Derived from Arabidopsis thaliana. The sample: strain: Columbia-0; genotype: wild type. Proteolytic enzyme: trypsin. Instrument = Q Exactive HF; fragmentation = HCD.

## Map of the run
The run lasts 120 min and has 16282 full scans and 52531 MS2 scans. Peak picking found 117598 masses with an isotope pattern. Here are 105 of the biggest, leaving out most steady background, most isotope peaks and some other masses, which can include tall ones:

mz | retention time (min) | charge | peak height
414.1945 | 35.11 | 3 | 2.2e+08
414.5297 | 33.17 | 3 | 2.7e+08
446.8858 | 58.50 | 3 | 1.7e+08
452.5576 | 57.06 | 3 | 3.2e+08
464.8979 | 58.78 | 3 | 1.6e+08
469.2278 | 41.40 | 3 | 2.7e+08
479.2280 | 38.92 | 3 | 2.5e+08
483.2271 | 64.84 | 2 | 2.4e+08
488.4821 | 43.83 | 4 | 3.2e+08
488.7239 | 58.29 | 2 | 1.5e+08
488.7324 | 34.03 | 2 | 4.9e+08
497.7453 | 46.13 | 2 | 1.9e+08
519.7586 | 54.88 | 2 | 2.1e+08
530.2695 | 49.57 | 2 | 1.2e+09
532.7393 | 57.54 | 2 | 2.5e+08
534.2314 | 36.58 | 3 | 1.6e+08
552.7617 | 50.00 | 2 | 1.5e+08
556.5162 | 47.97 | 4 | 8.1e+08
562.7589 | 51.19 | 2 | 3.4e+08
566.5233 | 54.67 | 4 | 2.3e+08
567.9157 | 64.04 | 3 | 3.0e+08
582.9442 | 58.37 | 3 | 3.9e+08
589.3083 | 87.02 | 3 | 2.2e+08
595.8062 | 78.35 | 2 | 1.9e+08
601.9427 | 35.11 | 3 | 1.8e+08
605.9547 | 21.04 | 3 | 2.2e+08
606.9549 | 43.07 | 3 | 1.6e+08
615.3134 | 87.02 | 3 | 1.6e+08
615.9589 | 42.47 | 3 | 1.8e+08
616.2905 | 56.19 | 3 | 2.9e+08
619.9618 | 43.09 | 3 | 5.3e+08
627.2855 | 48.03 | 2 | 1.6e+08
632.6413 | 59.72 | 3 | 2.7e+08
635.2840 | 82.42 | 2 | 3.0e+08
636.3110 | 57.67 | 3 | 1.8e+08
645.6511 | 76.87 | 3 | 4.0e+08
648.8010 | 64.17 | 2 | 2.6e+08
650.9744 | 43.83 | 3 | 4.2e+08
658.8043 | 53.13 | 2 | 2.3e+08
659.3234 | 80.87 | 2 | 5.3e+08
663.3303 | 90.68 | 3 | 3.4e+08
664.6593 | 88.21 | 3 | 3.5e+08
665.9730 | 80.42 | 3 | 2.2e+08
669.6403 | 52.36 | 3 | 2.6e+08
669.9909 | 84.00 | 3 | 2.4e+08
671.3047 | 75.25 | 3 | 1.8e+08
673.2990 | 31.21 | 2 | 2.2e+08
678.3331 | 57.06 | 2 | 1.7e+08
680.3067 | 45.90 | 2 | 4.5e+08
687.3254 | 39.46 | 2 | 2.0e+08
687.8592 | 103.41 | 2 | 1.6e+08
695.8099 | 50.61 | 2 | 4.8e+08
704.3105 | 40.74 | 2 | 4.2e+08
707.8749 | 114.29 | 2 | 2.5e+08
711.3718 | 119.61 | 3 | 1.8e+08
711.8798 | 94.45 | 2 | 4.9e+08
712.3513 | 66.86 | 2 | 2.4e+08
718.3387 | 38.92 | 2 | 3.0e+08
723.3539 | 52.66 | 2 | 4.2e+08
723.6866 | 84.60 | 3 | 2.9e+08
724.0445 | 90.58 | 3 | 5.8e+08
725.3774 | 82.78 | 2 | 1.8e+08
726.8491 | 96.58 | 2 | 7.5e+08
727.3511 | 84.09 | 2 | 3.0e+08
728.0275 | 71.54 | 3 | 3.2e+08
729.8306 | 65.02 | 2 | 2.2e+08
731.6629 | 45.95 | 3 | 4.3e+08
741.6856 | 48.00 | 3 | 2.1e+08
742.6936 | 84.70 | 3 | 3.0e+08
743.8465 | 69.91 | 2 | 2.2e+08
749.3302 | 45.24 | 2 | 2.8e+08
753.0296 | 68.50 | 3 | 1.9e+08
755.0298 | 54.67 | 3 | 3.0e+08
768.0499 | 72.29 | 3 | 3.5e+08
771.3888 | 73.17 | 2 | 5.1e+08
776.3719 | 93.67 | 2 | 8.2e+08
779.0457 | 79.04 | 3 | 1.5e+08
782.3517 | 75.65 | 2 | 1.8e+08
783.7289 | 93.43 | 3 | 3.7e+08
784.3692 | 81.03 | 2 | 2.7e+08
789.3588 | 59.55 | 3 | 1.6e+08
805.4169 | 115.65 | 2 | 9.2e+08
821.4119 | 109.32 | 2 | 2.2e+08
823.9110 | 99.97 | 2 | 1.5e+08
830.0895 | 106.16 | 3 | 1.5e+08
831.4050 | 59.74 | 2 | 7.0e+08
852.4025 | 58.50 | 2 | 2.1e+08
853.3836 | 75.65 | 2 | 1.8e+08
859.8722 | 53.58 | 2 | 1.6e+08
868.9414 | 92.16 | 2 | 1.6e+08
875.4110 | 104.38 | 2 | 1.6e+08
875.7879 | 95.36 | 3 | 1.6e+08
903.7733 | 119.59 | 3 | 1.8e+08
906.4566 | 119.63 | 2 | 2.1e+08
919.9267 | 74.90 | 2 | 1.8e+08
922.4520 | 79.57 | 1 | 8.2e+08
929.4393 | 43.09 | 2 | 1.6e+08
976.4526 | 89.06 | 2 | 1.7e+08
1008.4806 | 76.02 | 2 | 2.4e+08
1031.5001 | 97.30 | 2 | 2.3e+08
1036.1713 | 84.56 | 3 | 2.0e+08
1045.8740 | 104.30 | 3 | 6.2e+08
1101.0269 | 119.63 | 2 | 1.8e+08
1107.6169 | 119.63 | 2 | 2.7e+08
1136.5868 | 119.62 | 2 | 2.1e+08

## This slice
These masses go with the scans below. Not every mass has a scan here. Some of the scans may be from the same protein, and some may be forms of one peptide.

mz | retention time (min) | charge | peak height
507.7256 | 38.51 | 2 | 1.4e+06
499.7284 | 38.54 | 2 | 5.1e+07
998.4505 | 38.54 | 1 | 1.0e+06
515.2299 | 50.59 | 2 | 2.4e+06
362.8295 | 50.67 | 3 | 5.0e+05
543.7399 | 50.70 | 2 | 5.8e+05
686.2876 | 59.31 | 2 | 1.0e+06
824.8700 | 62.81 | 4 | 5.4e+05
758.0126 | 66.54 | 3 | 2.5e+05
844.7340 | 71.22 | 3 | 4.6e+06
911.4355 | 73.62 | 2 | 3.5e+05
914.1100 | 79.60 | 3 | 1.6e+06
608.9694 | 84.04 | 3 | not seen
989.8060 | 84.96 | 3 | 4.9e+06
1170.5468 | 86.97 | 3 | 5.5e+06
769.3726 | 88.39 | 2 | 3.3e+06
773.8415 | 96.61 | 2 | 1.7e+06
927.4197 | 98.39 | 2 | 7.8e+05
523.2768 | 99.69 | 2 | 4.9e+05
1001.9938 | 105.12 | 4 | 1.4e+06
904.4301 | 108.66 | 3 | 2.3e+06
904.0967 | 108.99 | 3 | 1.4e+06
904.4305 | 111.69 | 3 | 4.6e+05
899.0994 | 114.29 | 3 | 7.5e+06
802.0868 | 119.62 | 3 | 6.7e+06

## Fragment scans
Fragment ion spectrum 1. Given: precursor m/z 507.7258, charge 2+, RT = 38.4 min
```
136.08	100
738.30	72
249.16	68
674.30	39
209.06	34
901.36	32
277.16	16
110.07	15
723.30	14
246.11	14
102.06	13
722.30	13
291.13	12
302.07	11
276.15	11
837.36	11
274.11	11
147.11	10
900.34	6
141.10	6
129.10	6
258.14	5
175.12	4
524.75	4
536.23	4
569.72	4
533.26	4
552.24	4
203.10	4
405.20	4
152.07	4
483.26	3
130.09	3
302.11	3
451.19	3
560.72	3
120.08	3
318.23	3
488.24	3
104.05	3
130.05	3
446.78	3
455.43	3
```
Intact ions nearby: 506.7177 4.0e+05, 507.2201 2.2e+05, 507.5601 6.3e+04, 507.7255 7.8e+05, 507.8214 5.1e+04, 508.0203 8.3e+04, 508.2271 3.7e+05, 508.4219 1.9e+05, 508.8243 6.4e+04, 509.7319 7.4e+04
Proposed peptide: LYGEM(+15.99)EEK
How sure: 0.99
Other contenders: none close
Protein: Pentatricopeptide repeat-containing protein At3g49240, mitochondrial (EMB1796, Q9M3A8)
Identified fragments:
147.11 y1
276.15 y2
405.20 y3
552.24 y4
738.30 y6
901.36 y7
451.19 y7++
277.16 b2
129.10 y1-H2O
130.09 y1-NH3
258.14 y2-H2O
488.24 y4-CH4SO
674.30 y6-CH4SO
837.36 y7-CH4SO
249.16 a2
102.06 immonium E
104.05 immonium M
136.08 immonium Y

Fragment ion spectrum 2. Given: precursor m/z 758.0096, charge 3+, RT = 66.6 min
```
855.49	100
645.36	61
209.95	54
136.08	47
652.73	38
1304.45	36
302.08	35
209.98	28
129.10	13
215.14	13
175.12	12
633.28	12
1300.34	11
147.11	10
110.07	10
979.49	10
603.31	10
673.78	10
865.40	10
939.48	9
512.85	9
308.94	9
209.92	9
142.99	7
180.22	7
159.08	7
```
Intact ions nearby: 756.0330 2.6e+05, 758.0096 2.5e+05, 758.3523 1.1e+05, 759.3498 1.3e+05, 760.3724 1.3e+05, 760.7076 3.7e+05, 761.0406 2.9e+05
Proposed peptide: HM(+15.99)IEDDC(+57.02)TDNGIPLPNVTSK
How sure: 0.60
Other contenders: something unlisted, 0.40
Protein: SKP1-like protein 1B (SKP1B, Q9FHW7), if the peptide is right
Identified fragments:
147.11 y1
645.36 y6
855.49 y8
1304.45 b11
652.73 b11++
129.10 y1-H2O
110.07 immonium H

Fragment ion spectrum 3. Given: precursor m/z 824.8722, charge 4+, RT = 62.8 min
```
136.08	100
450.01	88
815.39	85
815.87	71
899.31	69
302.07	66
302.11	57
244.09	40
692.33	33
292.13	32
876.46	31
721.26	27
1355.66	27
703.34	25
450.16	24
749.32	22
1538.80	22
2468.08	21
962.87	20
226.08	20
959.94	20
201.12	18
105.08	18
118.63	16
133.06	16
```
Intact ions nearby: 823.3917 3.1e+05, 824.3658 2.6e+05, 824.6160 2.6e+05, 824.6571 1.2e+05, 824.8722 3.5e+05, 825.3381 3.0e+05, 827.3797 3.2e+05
Proposed peptide: no peptide assigned

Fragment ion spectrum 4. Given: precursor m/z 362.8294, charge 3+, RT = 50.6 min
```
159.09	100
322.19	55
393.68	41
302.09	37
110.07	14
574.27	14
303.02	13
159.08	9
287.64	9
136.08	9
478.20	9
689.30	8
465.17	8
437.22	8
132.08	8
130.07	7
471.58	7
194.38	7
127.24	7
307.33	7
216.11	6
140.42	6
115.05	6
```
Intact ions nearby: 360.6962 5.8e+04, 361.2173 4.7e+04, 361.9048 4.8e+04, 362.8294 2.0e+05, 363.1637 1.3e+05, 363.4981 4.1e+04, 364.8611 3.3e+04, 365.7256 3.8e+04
Proposed peptide: GGWPDHDFR
How sure: 0.99
Other contenders: none close
Protein: EP1-like glycoprotein 2 (At1g78830, Q9ZVA2)
Identified fragments:
322.19 y2
437.22 y3
574.27 y4
287.64 y4++
689.30 y5
393.68 y6++
115.05 b2
478.20 y7-NH3++
465.17 internal PDHD
110.07 immonium H
159.09 immonium W

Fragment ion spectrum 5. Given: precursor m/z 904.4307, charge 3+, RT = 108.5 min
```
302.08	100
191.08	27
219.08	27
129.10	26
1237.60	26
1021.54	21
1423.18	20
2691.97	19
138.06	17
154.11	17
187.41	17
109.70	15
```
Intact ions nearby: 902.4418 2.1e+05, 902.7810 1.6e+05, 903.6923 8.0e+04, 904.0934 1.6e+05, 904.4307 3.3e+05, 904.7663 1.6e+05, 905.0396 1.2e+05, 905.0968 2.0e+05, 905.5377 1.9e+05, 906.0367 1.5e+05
Proposed peptide: MSAM(+15.99)AYNYVLEALSENGKFDEALK isolated at M+1
How sure: 0.55
Other contenders: something unlisted, 0.45
Protein: Pentatricopeptide repeat-containing protein At3g49240, mitochondrial (EMB1796, Q9M3A8), if the peptide is right
Identified fragments:
1021.54 y9
1237.60 y11
219.08 b2
129.10 y1-H2O
191.08 a2

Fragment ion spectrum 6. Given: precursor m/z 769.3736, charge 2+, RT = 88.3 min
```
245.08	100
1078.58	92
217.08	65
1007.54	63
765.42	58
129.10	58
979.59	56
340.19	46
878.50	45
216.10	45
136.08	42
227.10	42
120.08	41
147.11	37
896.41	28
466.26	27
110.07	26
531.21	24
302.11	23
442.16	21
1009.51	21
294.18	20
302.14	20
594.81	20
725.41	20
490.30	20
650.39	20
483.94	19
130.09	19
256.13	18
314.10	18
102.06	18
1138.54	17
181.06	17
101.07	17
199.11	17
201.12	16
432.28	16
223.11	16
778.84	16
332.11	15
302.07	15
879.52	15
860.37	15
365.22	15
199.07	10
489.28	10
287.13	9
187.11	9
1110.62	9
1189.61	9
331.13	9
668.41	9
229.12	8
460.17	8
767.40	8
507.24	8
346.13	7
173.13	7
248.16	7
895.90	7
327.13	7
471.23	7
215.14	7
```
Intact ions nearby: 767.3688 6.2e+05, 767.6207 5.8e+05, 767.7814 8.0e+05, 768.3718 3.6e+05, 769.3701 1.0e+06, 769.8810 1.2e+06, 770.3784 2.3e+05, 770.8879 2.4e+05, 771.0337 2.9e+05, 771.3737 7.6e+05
Proposed peptide: DESQAEIDALTAFK
How sure: 0.99
Other contenders: none close
Protein: Probable LRR receptor-like serine/threonine-protein kinase At4g36180 (At4g36180, C0LGS2)
Identified fragments:
147.11 y1
294.18 y2
365.22 y3
466.26 y4
650.39 y6
765.42 y7
878.50 y8
1007.54 y9
1078.58 y10
245.08 b2
332.11 b3
460.17 b4
531.21 b5
129.10 y1-H2O
130.09 y1-NH3
1189.61 y11-NH3
594.81 y11-H2O++
314.10 b3-H2O
442.16 b4-H2O
217.08 a2
201.12 internal ID-CO
215.14 internal LT
216.10 internal SQ
229.12 internal ID
287.13 internal SQA
101.07 immonium Q
102.06 immonium E
120.08 immonium F

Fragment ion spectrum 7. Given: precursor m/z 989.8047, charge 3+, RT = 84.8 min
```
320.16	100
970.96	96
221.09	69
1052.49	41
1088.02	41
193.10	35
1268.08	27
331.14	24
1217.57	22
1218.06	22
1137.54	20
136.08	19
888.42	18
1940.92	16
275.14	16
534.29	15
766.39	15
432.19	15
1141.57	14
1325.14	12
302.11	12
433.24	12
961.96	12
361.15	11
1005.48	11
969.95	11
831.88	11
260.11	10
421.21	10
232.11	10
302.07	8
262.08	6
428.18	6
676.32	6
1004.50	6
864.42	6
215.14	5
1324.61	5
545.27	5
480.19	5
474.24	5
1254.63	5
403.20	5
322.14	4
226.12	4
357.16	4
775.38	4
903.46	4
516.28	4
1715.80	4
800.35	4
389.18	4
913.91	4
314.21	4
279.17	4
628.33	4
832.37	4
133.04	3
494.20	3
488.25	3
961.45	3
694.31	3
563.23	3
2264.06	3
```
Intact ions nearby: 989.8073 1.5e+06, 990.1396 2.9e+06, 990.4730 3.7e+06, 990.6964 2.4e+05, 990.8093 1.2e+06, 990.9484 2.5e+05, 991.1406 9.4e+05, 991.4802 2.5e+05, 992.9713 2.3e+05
Proposed peptide: GYVLTC(+57.02)VAYPQSDC(+57.02)VIHTHKETELF
How sure: 0.99
Other contenders: none close
Protein: Ferredoxin-3, chloroplastic (FD3, Q9ZQG8)
Identified fragments:
279.17 y2
766.39 y6
903.46 y7
1004.50 y8
1141.57 y9
1254.63 y10
1715.80 y14
1940.92 y16
970.96 y16++
1052.49 y17++
1088.02 y18++
1137.54 y19++
1217.57 y20++
1268.08 y21++
1324.61 y22++
221.09 b2
320.16 b3
433.24 b4
534.29 b5
694.31 b6
864.42 b8
913.91 y15-NH3++
961.96 y16-H2O++
516.28 b5-H2O
676.32 b6-H2O
775.38 b7-H2O
193.10 a2
215.14 internal LT
226.12 internal PQ
232.11 internal C(+57.02)V-CO
260.11 internal C(+57.02)V
262.08 internal TC(+57.02)
314.21 internal VLT
331.14 internal C(+57.02)VA
361.15 internal TC(+57.02)V
428.18 internal PQSD
432.19 internal TC(+57.02)VA
474.24 internal VLTC(+57.02)
494.20 internal C(+57.02)VAY
133.04 immonium C(cam)
136.08 immonium Y

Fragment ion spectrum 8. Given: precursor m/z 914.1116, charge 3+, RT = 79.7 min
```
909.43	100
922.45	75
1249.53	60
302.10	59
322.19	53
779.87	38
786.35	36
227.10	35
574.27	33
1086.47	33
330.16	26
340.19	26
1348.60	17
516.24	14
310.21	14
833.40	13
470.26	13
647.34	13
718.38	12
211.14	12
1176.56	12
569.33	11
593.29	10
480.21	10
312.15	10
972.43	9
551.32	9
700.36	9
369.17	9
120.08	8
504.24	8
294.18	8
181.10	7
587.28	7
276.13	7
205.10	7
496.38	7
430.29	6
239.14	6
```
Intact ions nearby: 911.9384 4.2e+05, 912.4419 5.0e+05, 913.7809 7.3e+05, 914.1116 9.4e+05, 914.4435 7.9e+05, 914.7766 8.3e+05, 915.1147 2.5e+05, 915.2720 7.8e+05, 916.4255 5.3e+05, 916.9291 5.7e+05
Proposed peptide: GLTM(+15.99)YVNKTGTPLVYGGWPDHDFR
How sure: 0.90
Other contenders: none close
Protein: EP1-like glycoprotein 2 (At1g78830, Q9ZVA2)
Identified fragments:
574.27 y4
786.35 y6
972.43 y7
1086.47 y9
1249.53 y10
1348.60 y11
779.87 y13++
909.43 y16++
504.24 b9-NH3++
211.14 internal PL
310.21 internal PLV
120.08 immonium F

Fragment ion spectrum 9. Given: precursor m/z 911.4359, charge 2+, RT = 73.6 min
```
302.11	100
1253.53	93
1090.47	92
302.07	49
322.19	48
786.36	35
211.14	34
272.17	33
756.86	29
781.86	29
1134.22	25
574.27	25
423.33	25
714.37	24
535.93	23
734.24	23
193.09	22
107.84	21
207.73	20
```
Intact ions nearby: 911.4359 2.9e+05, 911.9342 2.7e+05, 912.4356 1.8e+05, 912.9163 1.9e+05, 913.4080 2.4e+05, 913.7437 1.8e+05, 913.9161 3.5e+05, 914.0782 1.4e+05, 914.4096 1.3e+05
Proposed peptide: TGTPLVYGGWTDHDFR
How sure: 0.45
Other contenders: TGTPLVYGGW(+3.99)PDHDFR, 0.40
More than one peptide fits the precursor and some of the fragments.
Protein: EP1-like glycoprotein 1 (At1g78820, Q9ZVA1), if the peptide is right
Identified fragments, taking the likeliest candidate:
322.19 y2
574.27 y4
1090.47 y9
1253.53 y10
211.14 internal PL

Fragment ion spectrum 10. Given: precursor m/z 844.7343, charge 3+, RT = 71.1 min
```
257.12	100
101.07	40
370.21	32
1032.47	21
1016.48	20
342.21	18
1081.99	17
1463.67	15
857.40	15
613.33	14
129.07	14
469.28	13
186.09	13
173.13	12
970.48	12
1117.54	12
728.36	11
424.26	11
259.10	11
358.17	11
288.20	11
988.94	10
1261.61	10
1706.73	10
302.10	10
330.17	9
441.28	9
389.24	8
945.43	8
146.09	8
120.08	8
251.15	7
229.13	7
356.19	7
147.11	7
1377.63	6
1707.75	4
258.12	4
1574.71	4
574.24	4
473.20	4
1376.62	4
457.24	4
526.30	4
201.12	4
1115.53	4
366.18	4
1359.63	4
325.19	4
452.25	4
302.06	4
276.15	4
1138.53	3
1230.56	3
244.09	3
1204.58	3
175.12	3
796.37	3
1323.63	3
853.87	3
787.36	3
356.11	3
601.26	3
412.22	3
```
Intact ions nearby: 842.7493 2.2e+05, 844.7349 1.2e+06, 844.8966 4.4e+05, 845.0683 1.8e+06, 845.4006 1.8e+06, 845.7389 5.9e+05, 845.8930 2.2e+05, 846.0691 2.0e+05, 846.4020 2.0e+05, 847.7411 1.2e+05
Proposed peptide: AGQIVSGNVDQSDGSFLEDSHLEK
How sure: 0.99
Other contenders: none close
Protein: Ferredoxin-3, chloroplastic (FD3, Q9ZQG8)
Identified fragments:
147.11 y1
276.15 y2
389.24 y3
526.30 y4
728.36 y6
857.40 y7
970.48 y8
1117.54 y9
1204.58 y10
1261.61 y11
1376.62 y12
1463.67 y13
796.37 y14++
1706.73 y15
853.87 y15++
988.94 y18++
1032.47 y19++
1081.99 y20++
1138.53 y21++
129.07 b2
257.12 b3
370.21 b4
469.28 b5
613.33 b7
1359.63 y12-NH3
1574.71 y14-NH3
787.36 y14-H2O++
452.25 b5-NH3
101.07 a2
229.13 a3
342.21 a4
441.28 a5
186.09 internal GQ
244.09 internal DQ
251.15 internal HL
259.10 internal SGN
358.17 internal VSGN
120.08 immonium F
1377.63 y12 iso1

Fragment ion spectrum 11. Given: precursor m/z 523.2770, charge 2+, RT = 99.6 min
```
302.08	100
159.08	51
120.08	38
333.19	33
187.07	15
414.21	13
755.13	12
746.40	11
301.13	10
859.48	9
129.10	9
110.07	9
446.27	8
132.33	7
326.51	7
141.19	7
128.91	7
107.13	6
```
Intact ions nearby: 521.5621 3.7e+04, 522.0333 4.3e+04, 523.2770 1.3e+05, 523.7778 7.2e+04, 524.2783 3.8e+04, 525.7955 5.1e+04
Proposed peptide: DALNWIWK
How sure: 0.99
Other contenders: none close
Protein: Cyclin-D4-1 (CYCD4-1, Q8LGA1)
Identified fragments:
333.19 y2
446.27 y3
859.48 y6
187.07 b2
129.10 y1-H2O
159.08 a2
414.21 internal LNW

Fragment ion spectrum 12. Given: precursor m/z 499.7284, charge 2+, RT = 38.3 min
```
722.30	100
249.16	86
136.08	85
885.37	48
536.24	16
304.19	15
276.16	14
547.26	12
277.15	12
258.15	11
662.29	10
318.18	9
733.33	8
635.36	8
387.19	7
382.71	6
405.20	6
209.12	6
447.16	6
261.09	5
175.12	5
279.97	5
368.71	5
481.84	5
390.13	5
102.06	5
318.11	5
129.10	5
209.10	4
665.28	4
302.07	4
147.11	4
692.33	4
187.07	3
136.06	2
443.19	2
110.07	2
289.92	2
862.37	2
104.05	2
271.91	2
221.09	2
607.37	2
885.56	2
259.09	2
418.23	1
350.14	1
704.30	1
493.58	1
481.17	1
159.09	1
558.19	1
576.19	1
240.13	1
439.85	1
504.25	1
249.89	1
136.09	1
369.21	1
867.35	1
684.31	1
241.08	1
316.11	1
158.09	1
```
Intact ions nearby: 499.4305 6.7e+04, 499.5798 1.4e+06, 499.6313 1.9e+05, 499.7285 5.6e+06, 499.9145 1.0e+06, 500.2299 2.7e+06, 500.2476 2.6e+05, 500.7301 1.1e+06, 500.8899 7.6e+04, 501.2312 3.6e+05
Against scan 1, this peptide measures about 15.99 Da lighter. The peaks in common include scan 1's b2, y1, y2 and y3. Moved by the same mass, divided by the ion's charge: that scan's y4 to 536.24, y6 to 722.30, y7 to 885.37, y7++ to 443.19.
Proposed peptide: LYGEMEEK
How sure: 0.99
Other contenders: none close
Protein: Pentatricopeptide repeat-containing protein At3g49240, mitochondrial (EMB1796, Q9M3A8)
Identified fragments:
147.11 y1
276.16 y2
405.20 y3
536.24 y4
665.28 y5
722.30 y6
885.37 y7
443.19 y7++
277.15 b2
129.10 y1-H2O
258.15 y2-H2O
387.19 y3-H2O
704.30 y6-H2O
867.35 y7-H2O
249.16 a2
187.07 internal GE
221.09 internal YG
241.08 internal EE-H2O
259.09 internal EE
261.09 internal EM
318.11 internal GEM
350.14 internal YGE
390.13 internal EME
447.16 internal GEME
481.17 internal YGEM
102.06 immonium E
104.05 immonium M
136.08 immonium Y
Probably mixed in: ILRDHEADGWER, 3+, precursor 499.58. Ions: y1 175.12, y4 547.26, b5 635.36, y5 662.29, y6 733.33, y7 862.37

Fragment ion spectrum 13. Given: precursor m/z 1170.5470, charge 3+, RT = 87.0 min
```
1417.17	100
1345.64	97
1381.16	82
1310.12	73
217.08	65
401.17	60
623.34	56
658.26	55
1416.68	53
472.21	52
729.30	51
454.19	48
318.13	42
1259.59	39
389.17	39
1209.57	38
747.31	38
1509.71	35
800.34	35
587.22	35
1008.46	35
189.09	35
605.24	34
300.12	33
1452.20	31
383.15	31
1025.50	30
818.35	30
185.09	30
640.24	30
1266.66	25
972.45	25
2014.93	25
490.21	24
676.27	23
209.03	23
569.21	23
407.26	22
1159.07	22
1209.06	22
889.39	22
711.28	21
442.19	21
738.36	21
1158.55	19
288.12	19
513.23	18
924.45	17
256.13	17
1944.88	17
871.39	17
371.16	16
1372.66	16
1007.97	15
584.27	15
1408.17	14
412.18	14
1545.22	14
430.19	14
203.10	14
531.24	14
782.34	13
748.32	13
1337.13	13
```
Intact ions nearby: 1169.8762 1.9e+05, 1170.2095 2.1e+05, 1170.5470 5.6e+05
Proposed peptide: SETTADAAAATTTTTVASGSSDEDLKTWDSEFIK isolated at M+2
How sure: 0.99
Other contenders: none close
Protein: SKP1-like protein 1B (SKP1B, Q9FHW7)
Identified fragments:
407.26 y3
623.34 y5
738.36 y6
924.45 y7
1025.50 y8
1266.66 y10
972.45 y17++
2014.93 y18
1007.97 y18++
1158.55 y21++
1209.06 y22++
1259.59 y23++
1310.12 y24++
1345.64 y25++
1381.16 y26++
1416.68 y27++
1452.20 y28++
1509.71 y29++
1545.22 y30++
217.08 b2
318.13 b3
490.21 b5
605.24 b6
676.27 b7
747.31 b8
818.35 b9
889.39 b10
1008.46 y8-NH3
1337.13 y25-NH3++
1372.66 y26-NH3++
1408.17 y27-NH3++
300.12 b3-H2O
401.17 b4-H2O
472.21 b5-H2O
587.22 b6-H2O
658.26 b7-H2O
729.30 b8-H2O
800.34 b9-H2O
871.39 b10-H2O
189.09 a2
185.09 internal TT-H2O
203.10 internal TT
288.12 internal TAD
389.17 internal TTAD
1417.17 y27++ iso1

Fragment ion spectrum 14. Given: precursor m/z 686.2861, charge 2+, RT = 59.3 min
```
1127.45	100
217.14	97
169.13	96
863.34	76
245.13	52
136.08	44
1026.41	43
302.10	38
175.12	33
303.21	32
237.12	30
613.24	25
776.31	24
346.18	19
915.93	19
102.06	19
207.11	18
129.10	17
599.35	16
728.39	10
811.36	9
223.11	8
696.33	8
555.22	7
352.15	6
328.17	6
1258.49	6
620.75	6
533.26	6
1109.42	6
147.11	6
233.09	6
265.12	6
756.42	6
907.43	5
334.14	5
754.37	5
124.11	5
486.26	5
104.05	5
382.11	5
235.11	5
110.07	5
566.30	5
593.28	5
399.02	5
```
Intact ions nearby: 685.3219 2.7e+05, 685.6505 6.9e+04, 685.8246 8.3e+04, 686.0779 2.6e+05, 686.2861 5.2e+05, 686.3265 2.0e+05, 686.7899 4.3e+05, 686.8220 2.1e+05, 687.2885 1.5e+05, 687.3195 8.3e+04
Proposed peptide: LMTYSYC(+57.02)YDR
How sure: 0.99
Other contenders: none close
Protein: Probable xyloglucan endotransglucosylase/hydrolase protein 27 (XTH27, Q8LDS2)
Identified fragments:
175.12 y1
613.24 y4
776.31 y5
863.34 y6
1026.41 y7
1127.45 y8
1258.49 y9
245.13 b2
346.18 b3
1109.42 y8-H2O
555.22 y8-H2O++
620.75 y9-H2O++
328.17 b3-H2O
217.14 a2
233.09 internal MT
237.12 internal TY-CO
265.12 internal TY
334.14 internal TYS-H2O
352.15 internal TYS
104.05 immonium M
136.08 immonium Y

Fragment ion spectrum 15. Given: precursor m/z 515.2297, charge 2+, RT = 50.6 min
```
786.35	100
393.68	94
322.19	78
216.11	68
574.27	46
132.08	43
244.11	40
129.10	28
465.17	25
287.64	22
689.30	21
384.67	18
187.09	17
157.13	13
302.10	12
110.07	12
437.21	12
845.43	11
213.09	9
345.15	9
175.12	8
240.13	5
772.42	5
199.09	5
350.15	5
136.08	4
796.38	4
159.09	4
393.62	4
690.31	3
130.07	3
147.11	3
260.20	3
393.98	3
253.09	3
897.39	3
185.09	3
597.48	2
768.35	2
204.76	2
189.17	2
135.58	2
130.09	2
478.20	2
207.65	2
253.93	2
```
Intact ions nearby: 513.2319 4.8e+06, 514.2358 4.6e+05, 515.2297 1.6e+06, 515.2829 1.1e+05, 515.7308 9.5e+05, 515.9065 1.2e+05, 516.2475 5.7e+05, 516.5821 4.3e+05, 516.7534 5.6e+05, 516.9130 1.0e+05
Relative to scan 4, the neutral mass is about 57.02 Da lighter. The peaks in common include that scan's y2, y3, y4, y4++, y5 and y6++.
Proposed peptide: GWPDHDFR
How sure: 0.99
Other contenders: none close
Protein: EP1-like glycoprotein 2 (At1g78830, Q9ZVA2)
Identified fragments:
175.12 y1
322.19 y2
437.21 y3
574.27 y4
287.64 y4++
689.30 y5
345.15 y5++
786.35 y6
393.68 y6++
244.11 b2
384.67 y6-H2O++
216.11 a2
185.09 internal PD-CO
213.09 internal PD
253.09 internal DH
350.15 internal PDH
465.17 internal PDHD
110.07 immonium H
159.09 immonium W

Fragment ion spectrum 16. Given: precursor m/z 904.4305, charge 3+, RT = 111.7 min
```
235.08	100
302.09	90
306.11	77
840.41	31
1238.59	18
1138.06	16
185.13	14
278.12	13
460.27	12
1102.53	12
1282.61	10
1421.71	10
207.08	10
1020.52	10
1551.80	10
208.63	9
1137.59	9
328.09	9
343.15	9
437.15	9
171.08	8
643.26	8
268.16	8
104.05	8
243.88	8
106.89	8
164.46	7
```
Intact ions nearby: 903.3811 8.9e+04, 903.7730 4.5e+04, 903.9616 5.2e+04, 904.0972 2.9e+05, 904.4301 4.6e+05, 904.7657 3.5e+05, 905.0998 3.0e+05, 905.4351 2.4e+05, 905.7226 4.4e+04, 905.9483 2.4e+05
Proposed peptide: M(+15.99)SAMAYNYVLEALSEN(+0.98)GKFDEALK
How sure: 0.80
Other contenders: M(+15.99)SAMAYNYVLEALSENGKFDEALK isolated at M+1, 0.05
A deamidated peptide is hard to tell from a heavier isotope of the unmodified one.
Protein: Pentatricopeptide repeat-containing protein At3g49240, mitochondrial (EMB1796, Q9M3A8)
Identified fragments, taking the likeliest candidate:
460.27 y4
1238.59 y11
1102.53 y19++
1138.06 y20++
1282.61 y23++
235.08 b2
306.11 b3
437.15 b4
171.08 b2-CH4SO
207.08 a2
278.12 a3
185.13 internal AL
104.05 immonium M

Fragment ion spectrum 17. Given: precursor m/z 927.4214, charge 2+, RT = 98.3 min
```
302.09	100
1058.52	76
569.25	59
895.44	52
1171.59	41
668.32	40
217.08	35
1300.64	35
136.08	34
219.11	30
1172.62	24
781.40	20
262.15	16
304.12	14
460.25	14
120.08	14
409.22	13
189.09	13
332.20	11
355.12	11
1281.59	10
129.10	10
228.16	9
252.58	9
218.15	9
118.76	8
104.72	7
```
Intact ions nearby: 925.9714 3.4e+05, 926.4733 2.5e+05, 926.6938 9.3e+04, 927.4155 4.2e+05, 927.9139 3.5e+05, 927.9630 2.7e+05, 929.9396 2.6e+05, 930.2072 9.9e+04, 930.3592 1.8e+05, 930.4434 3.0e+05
Proposed peptide: SESSYELYNLVC(+57.02)FSR
How sure: 0.99
Other contenders: none close
Protein: Protein RNA-directed DNA methylation 3 (RDM3, F4JW79)
Identified fragments:
262.15 y2
409.22 y3
569.25 y4
668.32 y5
781.40 y6
895.44 y7
1058.52 y8
1171.59 y9
1300.64 y10
217.08 b2
304.12 b3
189.09 a2
120.08 immonium F
136.08 immonium Y

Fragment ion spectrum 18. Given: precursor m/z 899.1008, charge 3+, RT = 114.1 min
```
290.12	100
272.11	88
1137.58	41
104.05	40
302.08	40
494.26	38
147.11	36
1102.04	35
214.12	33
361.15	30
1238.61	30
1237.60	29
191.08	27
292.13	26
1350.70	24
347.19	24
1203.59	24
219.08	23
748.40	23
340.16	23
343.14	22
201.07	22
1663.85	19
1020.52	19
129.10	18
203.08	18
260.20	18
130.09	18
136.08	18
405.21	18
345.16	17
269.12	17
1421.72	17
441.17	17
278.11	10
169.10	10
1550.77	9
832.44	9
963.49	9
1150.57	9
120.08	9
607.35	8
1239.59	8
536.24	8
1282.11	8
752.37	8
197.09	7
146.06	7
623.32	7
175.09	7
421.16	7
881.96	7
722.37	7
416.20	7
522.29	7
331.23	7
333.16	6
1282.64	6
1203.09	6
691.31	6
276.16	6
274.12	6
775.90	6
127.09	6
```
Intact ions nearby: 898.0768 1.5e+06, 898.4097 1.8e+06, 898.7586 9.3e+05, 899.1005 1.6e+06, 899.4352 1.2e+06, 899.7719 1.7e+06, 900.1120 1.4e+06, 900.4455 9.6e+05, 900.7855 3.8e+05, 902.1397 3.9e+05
Proposed peptide: MSAMAYNYVLEALSENGKFDEALK isolated at M+1
How sure: 0.99
Other contenders: none close
Protein: Pentatricopeptide repeat-containing protein At3g49240, mitochondrial (EMB1796, Q9M3A8)
Identified fragments:
147.11 y1
260.20 y2
331.23 y3
722.37 y6
1150.57 y10
1237.60 y11
1350.70 y12
1421.72 y13
1550.77 y14
775.90 y14++
1663.85 y15
832.44 y15++
881.96 y16++
963.49 y17++
1020.52 y18++
1102.04 y19++
1137.58 y20++
1203.09 y21++
1238.61 y22++
1282.11 y23++
219.08 b2
290.12 b3
421.16 b4
129.10 y1-H2O
130.09 y1-NH3
201.07 b2-H2O
272.11 b3-H2O
191.08 a2
175.09 internal AM-CO
203.08 internal AM
274.12 internal AMA
278.11 internal YN
361.15 internal SAMA
441.17 internal YNY
104.05 immonium M
120.08 immonium F
136.08 immonium Y
1203.59 y21++ iso1

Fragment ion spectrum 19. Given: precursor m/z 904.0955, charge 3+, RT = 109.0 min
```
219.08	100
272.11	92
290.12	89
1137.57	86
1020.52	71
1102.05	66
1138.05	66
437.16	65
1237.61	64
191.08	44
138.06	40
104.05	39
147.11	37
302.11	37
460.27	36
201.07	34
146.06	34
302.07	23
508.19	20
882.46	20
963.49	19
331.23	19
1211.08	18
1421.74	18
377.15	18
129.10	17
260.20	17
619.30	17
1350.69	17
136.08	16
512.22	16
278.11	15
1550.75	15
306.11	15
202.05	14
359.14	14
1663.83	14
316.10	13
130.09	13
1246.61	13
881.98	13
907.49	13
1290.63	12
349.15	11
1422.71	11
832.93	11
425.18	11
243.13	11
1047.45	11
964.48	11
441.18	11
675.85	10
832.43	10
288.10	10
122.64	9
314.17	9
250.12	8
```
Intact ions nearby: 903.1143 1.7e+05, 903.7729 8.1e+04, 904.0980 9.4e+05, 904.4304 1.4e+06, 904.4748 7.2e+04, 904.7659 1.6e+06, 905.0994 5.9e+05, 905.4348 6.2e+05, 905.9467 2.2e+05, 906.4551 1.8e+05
Proposed peptide: MSAM(+15.99)AYNYVLEALSENGKFDEALK
How sure: 0.99
Other contenders: none close
Protein: Pentatricopeptide repeat-containing protein At3g49240, mitochondrial (EMB1796, Q9M3A8)
Identified fragments:
147.11 y1
260.20 y2
331.23 y3
460.27 y4
907.49 y8
1237.61 y11
619.30 y11++
1350.69 y12
675.85 y12++
1421.74 y13
1550.75 y14
1663.83 y15
832.43 y15++
881.98 y16++
963.49 y17++
1020.52 y18++
1102.05 y19++
1137.57 y20++
1211.08 y21++
1246.61 y22++
219.08 b2
290.12 b3
437.16 b4
508.19 b5
1047.45 b9
129.10 y1-H2O
130.09 y1-NH3
201.07 b2-H2O
272.11 b3-H2O
191.08 a2
243.13 internal LE
250.12 internal YN-CO
278.11 internal YN
288.10 internal SAM(+15.99)-H2O
306.11 internal SAM(+15.99)
314.17 internal LEA
349.15 internal AYN
377.15 internal SAM(+15.99)A
441.18 internal YNY
104.05 immonium M
136.08 immonium Y
832.93 y15++ iso1

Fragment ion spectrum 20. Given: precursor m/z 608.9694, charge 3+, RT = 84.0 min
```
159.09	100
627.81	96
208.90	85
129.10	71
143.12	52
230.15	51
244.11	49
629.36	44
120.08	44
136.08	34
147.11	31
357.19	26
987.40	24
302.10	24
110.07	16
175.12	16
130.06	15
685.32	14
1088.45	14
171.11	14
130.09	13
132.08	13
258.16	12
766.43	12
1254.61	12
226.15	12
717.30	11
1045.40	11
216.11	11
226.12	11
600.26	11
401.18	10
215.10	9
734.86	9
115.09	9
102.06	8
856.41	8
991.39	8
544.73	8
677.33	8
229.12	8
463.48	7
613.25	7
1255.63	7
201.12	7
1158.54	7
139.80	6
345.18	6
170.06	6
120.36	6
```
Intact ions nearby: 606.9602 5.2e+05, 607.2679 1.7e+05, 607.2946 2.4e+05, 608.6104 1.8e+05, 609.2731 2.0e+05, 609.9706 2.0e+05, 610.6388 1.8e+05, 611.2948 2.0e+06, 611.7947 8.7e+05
Proposed peptide: IGWVDPFEDHPGQVTK
How sure: 0.99
Other contenders: none close
Protein: Protein trichome birefringence-like 35 (TBL35, Q8RXQ1)
Identified fragments:
147.11 y1
629.36 y6
766.43 y7
1254.61 y11
627.81 y11++
685.32 y12++
734.86 y13++
856.41 y15++
171.11 b2
357.19 b3
129.10 y1-H2O
130.09 y1-NH3
230.15 y2-H2O
143.12 a2
201.12 internal VT
215.10 internal VD
216.11 internal GW-CO
244.11 internal GW
102.06 immonium E
110.07 immonium H
120.08 immonium F
159.09 immonium W

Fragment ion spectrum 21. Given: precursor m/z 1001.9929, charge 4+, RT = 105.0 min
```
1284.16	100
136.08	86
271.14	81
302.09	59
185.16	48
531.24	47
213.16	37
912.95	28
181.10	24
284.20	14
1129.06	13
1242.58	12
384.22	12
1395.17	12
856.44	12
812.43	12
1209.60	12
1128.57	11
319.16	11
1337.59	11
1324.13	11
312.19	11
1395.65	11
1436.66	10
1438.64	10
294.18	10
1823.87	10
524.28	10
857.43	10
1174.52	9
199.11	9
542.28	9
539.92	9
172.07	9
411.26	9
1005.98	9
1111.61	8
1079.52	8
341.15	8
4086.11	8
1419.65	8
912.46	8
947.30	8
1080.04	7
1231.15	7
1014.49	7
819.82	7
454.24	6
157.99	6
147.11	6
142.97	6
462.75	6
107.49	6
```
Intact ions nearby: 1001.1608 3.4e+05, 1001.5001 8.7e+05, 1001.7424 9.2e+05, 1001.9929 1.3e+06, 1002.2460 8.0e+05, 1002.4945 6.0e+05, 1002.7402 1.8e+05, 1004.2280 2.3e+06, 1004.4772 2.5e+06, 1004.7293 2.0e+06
Proposed peptide: NGVLGTGNVSDC(+57.02)YVPTLVFWPN(+0.98)ELKPEKEEVPDDGK isolated at M+1
How sure: 0.45
Other contenders: NGVLGTGNVSDC(+57.02)YVPTLVFWPNELKPEKEEVPDDGK isolated at M+2, 0.40
A deamidated peptide is hard to tell from a heavier isotope of the unmodified one.
Protein: Regulator of chromosome condensation (RCC1) family protein (C24_LOCUS21845, A0A5S9Y3Q2)
Identified fragments, taking the likeliest candidate:
147.11 y1
319.16 y3
531.24 y5
1242.58 y11
912.95 y16++
1005.98 y17++
1079.52 y18++
1129.06 y19++
172.07 b2
271.14 b3
384.22 b4
542.28 b6
812.43 b9
1014.49 b11
1174.52 b12
1337.59 b13
1436.66 b14
524.28 b6-H2O
181.10 internal PT-H2O
185.16 internal VL-CO
199.11 internal PT
213.16 internal VL
294.18 internal PTL-H2O
312.19 internal PTL
411.26 internal VPTL
136.08 immonium Y

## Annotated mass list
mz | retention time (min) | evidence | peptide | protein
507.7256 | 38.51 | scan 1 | LYGEM(+15.99)EEK | EMB1796
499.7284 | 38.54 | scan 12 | LYGEMEEK | EMB1796
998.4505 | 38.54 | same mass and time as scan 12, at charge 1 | LYGEMEEK | EMB1796
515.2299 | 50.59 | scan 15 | GWPDHDFR | At1g78830
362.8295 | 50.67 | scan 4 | GGWPDHDFR | At1g78830
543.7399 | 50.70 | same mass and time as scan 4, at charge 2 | GGWPDHDFR | At1g78830
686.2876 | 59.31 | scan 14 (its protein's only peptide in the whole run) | LMTYSYC(+57.02)YDR | XTH27 (rests on one peptide)
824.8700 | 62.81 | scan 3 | unlabelled | -
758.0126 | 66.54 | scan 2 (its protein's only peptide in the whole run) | HM(+15.99)IEDDC(+57.02)TDNGIPLPNVTSK (uncertain) | SKP1B, if the peptide is right (rests on one peptide)
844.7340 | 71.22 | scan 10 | AGQIVSGNVDQSDGSFLEDSHLEK | FD3
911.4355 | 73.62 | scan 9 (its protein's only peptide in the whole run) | TGTPLVYGGWTDHDFR (only a guess) | At1g78820, if the peptide is right (rests on one peptide)
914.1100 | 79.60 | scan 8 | GLTM(+15.99)YVNKTGTPLVYGGWPDHDFR | At1g78830
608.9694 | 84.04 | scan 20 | IGWVDPFEDHPGQVTK | TBL35
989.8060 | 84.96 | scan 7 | GYVLTC(+57.02)VAYPQSDC(+57.02)VIHTHKETELF | FD3
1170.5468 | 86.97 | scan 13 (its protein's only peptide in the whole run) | SETTADAAAATTTTTVASGSSDEDLKTWDSEFIK isolated at M+2 | SKP1B (rests on one peptide)
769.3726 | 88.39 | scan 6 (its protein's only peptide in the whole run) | DESQAEIDALTAFK | At4g36180 (rests on one peptide)
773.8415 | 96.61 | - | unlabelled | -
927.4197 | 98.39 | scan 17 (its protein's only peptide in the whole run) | SESSYELYNLVC(+57.02)FSR | RDM3 (rests on one peptide)
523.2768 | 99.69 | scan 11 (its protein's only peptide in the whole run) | DALNWIWK | CYCD4-1 (rests on one peptide)
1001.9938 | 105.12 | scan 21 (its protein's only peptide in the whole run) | NGVLGTGNVSDC(+57.02)YVPTLVFWPN(+0.98)ELKPEKEEVPDDGK isolated at M+1 (uncertain) | Regulator of chromosome condensation (RCC1) family protein (A0A5S9Y3Q2) (rests on one peptide)
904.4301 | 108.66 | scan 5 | MSAM(+15.99)AYNYVLEALSENGKFDEALK isolated at M+1 (uncertain) | EMB1796, if the peptide is right
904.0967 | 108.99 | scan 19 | MSAM(+15.99)AYNYVLEALSENGKFDEALK | EMB1796
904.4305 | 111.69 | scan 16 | M(+15.99)SAMAYNYVLEALSEN(+0.98)GKFDEALK (uncertain) | EMB1796
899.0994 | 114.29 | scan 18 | MSAMAYNYVLEALSENGKFDEALK isolated at M+1 | EMB1796
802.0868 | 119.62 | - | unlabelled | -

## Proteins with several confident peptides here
- Scans 1, 12, 16, 18 and 19: 2 peptides of Pentatricopeptide repeat-containing protein At3g49240, mitochondrial (EMB1796, Q9M3A8). These scans cover residues 308-331 and 407-414 of its 629 residues. Scan 5 may belong here too.
- Scans 4, 8 and 15: 3 peptides of EP1-like glycoprotein 2 (At1g78830, Q9ZVA2). These scans cover residues 205-228 of its 455 residues.
- Scans 7 and 10: 2 peptides of Ferredoxin-3, chloroplastic (FD3, Q9ZQG8). These scans cover residues 107-155 of its 155 residues.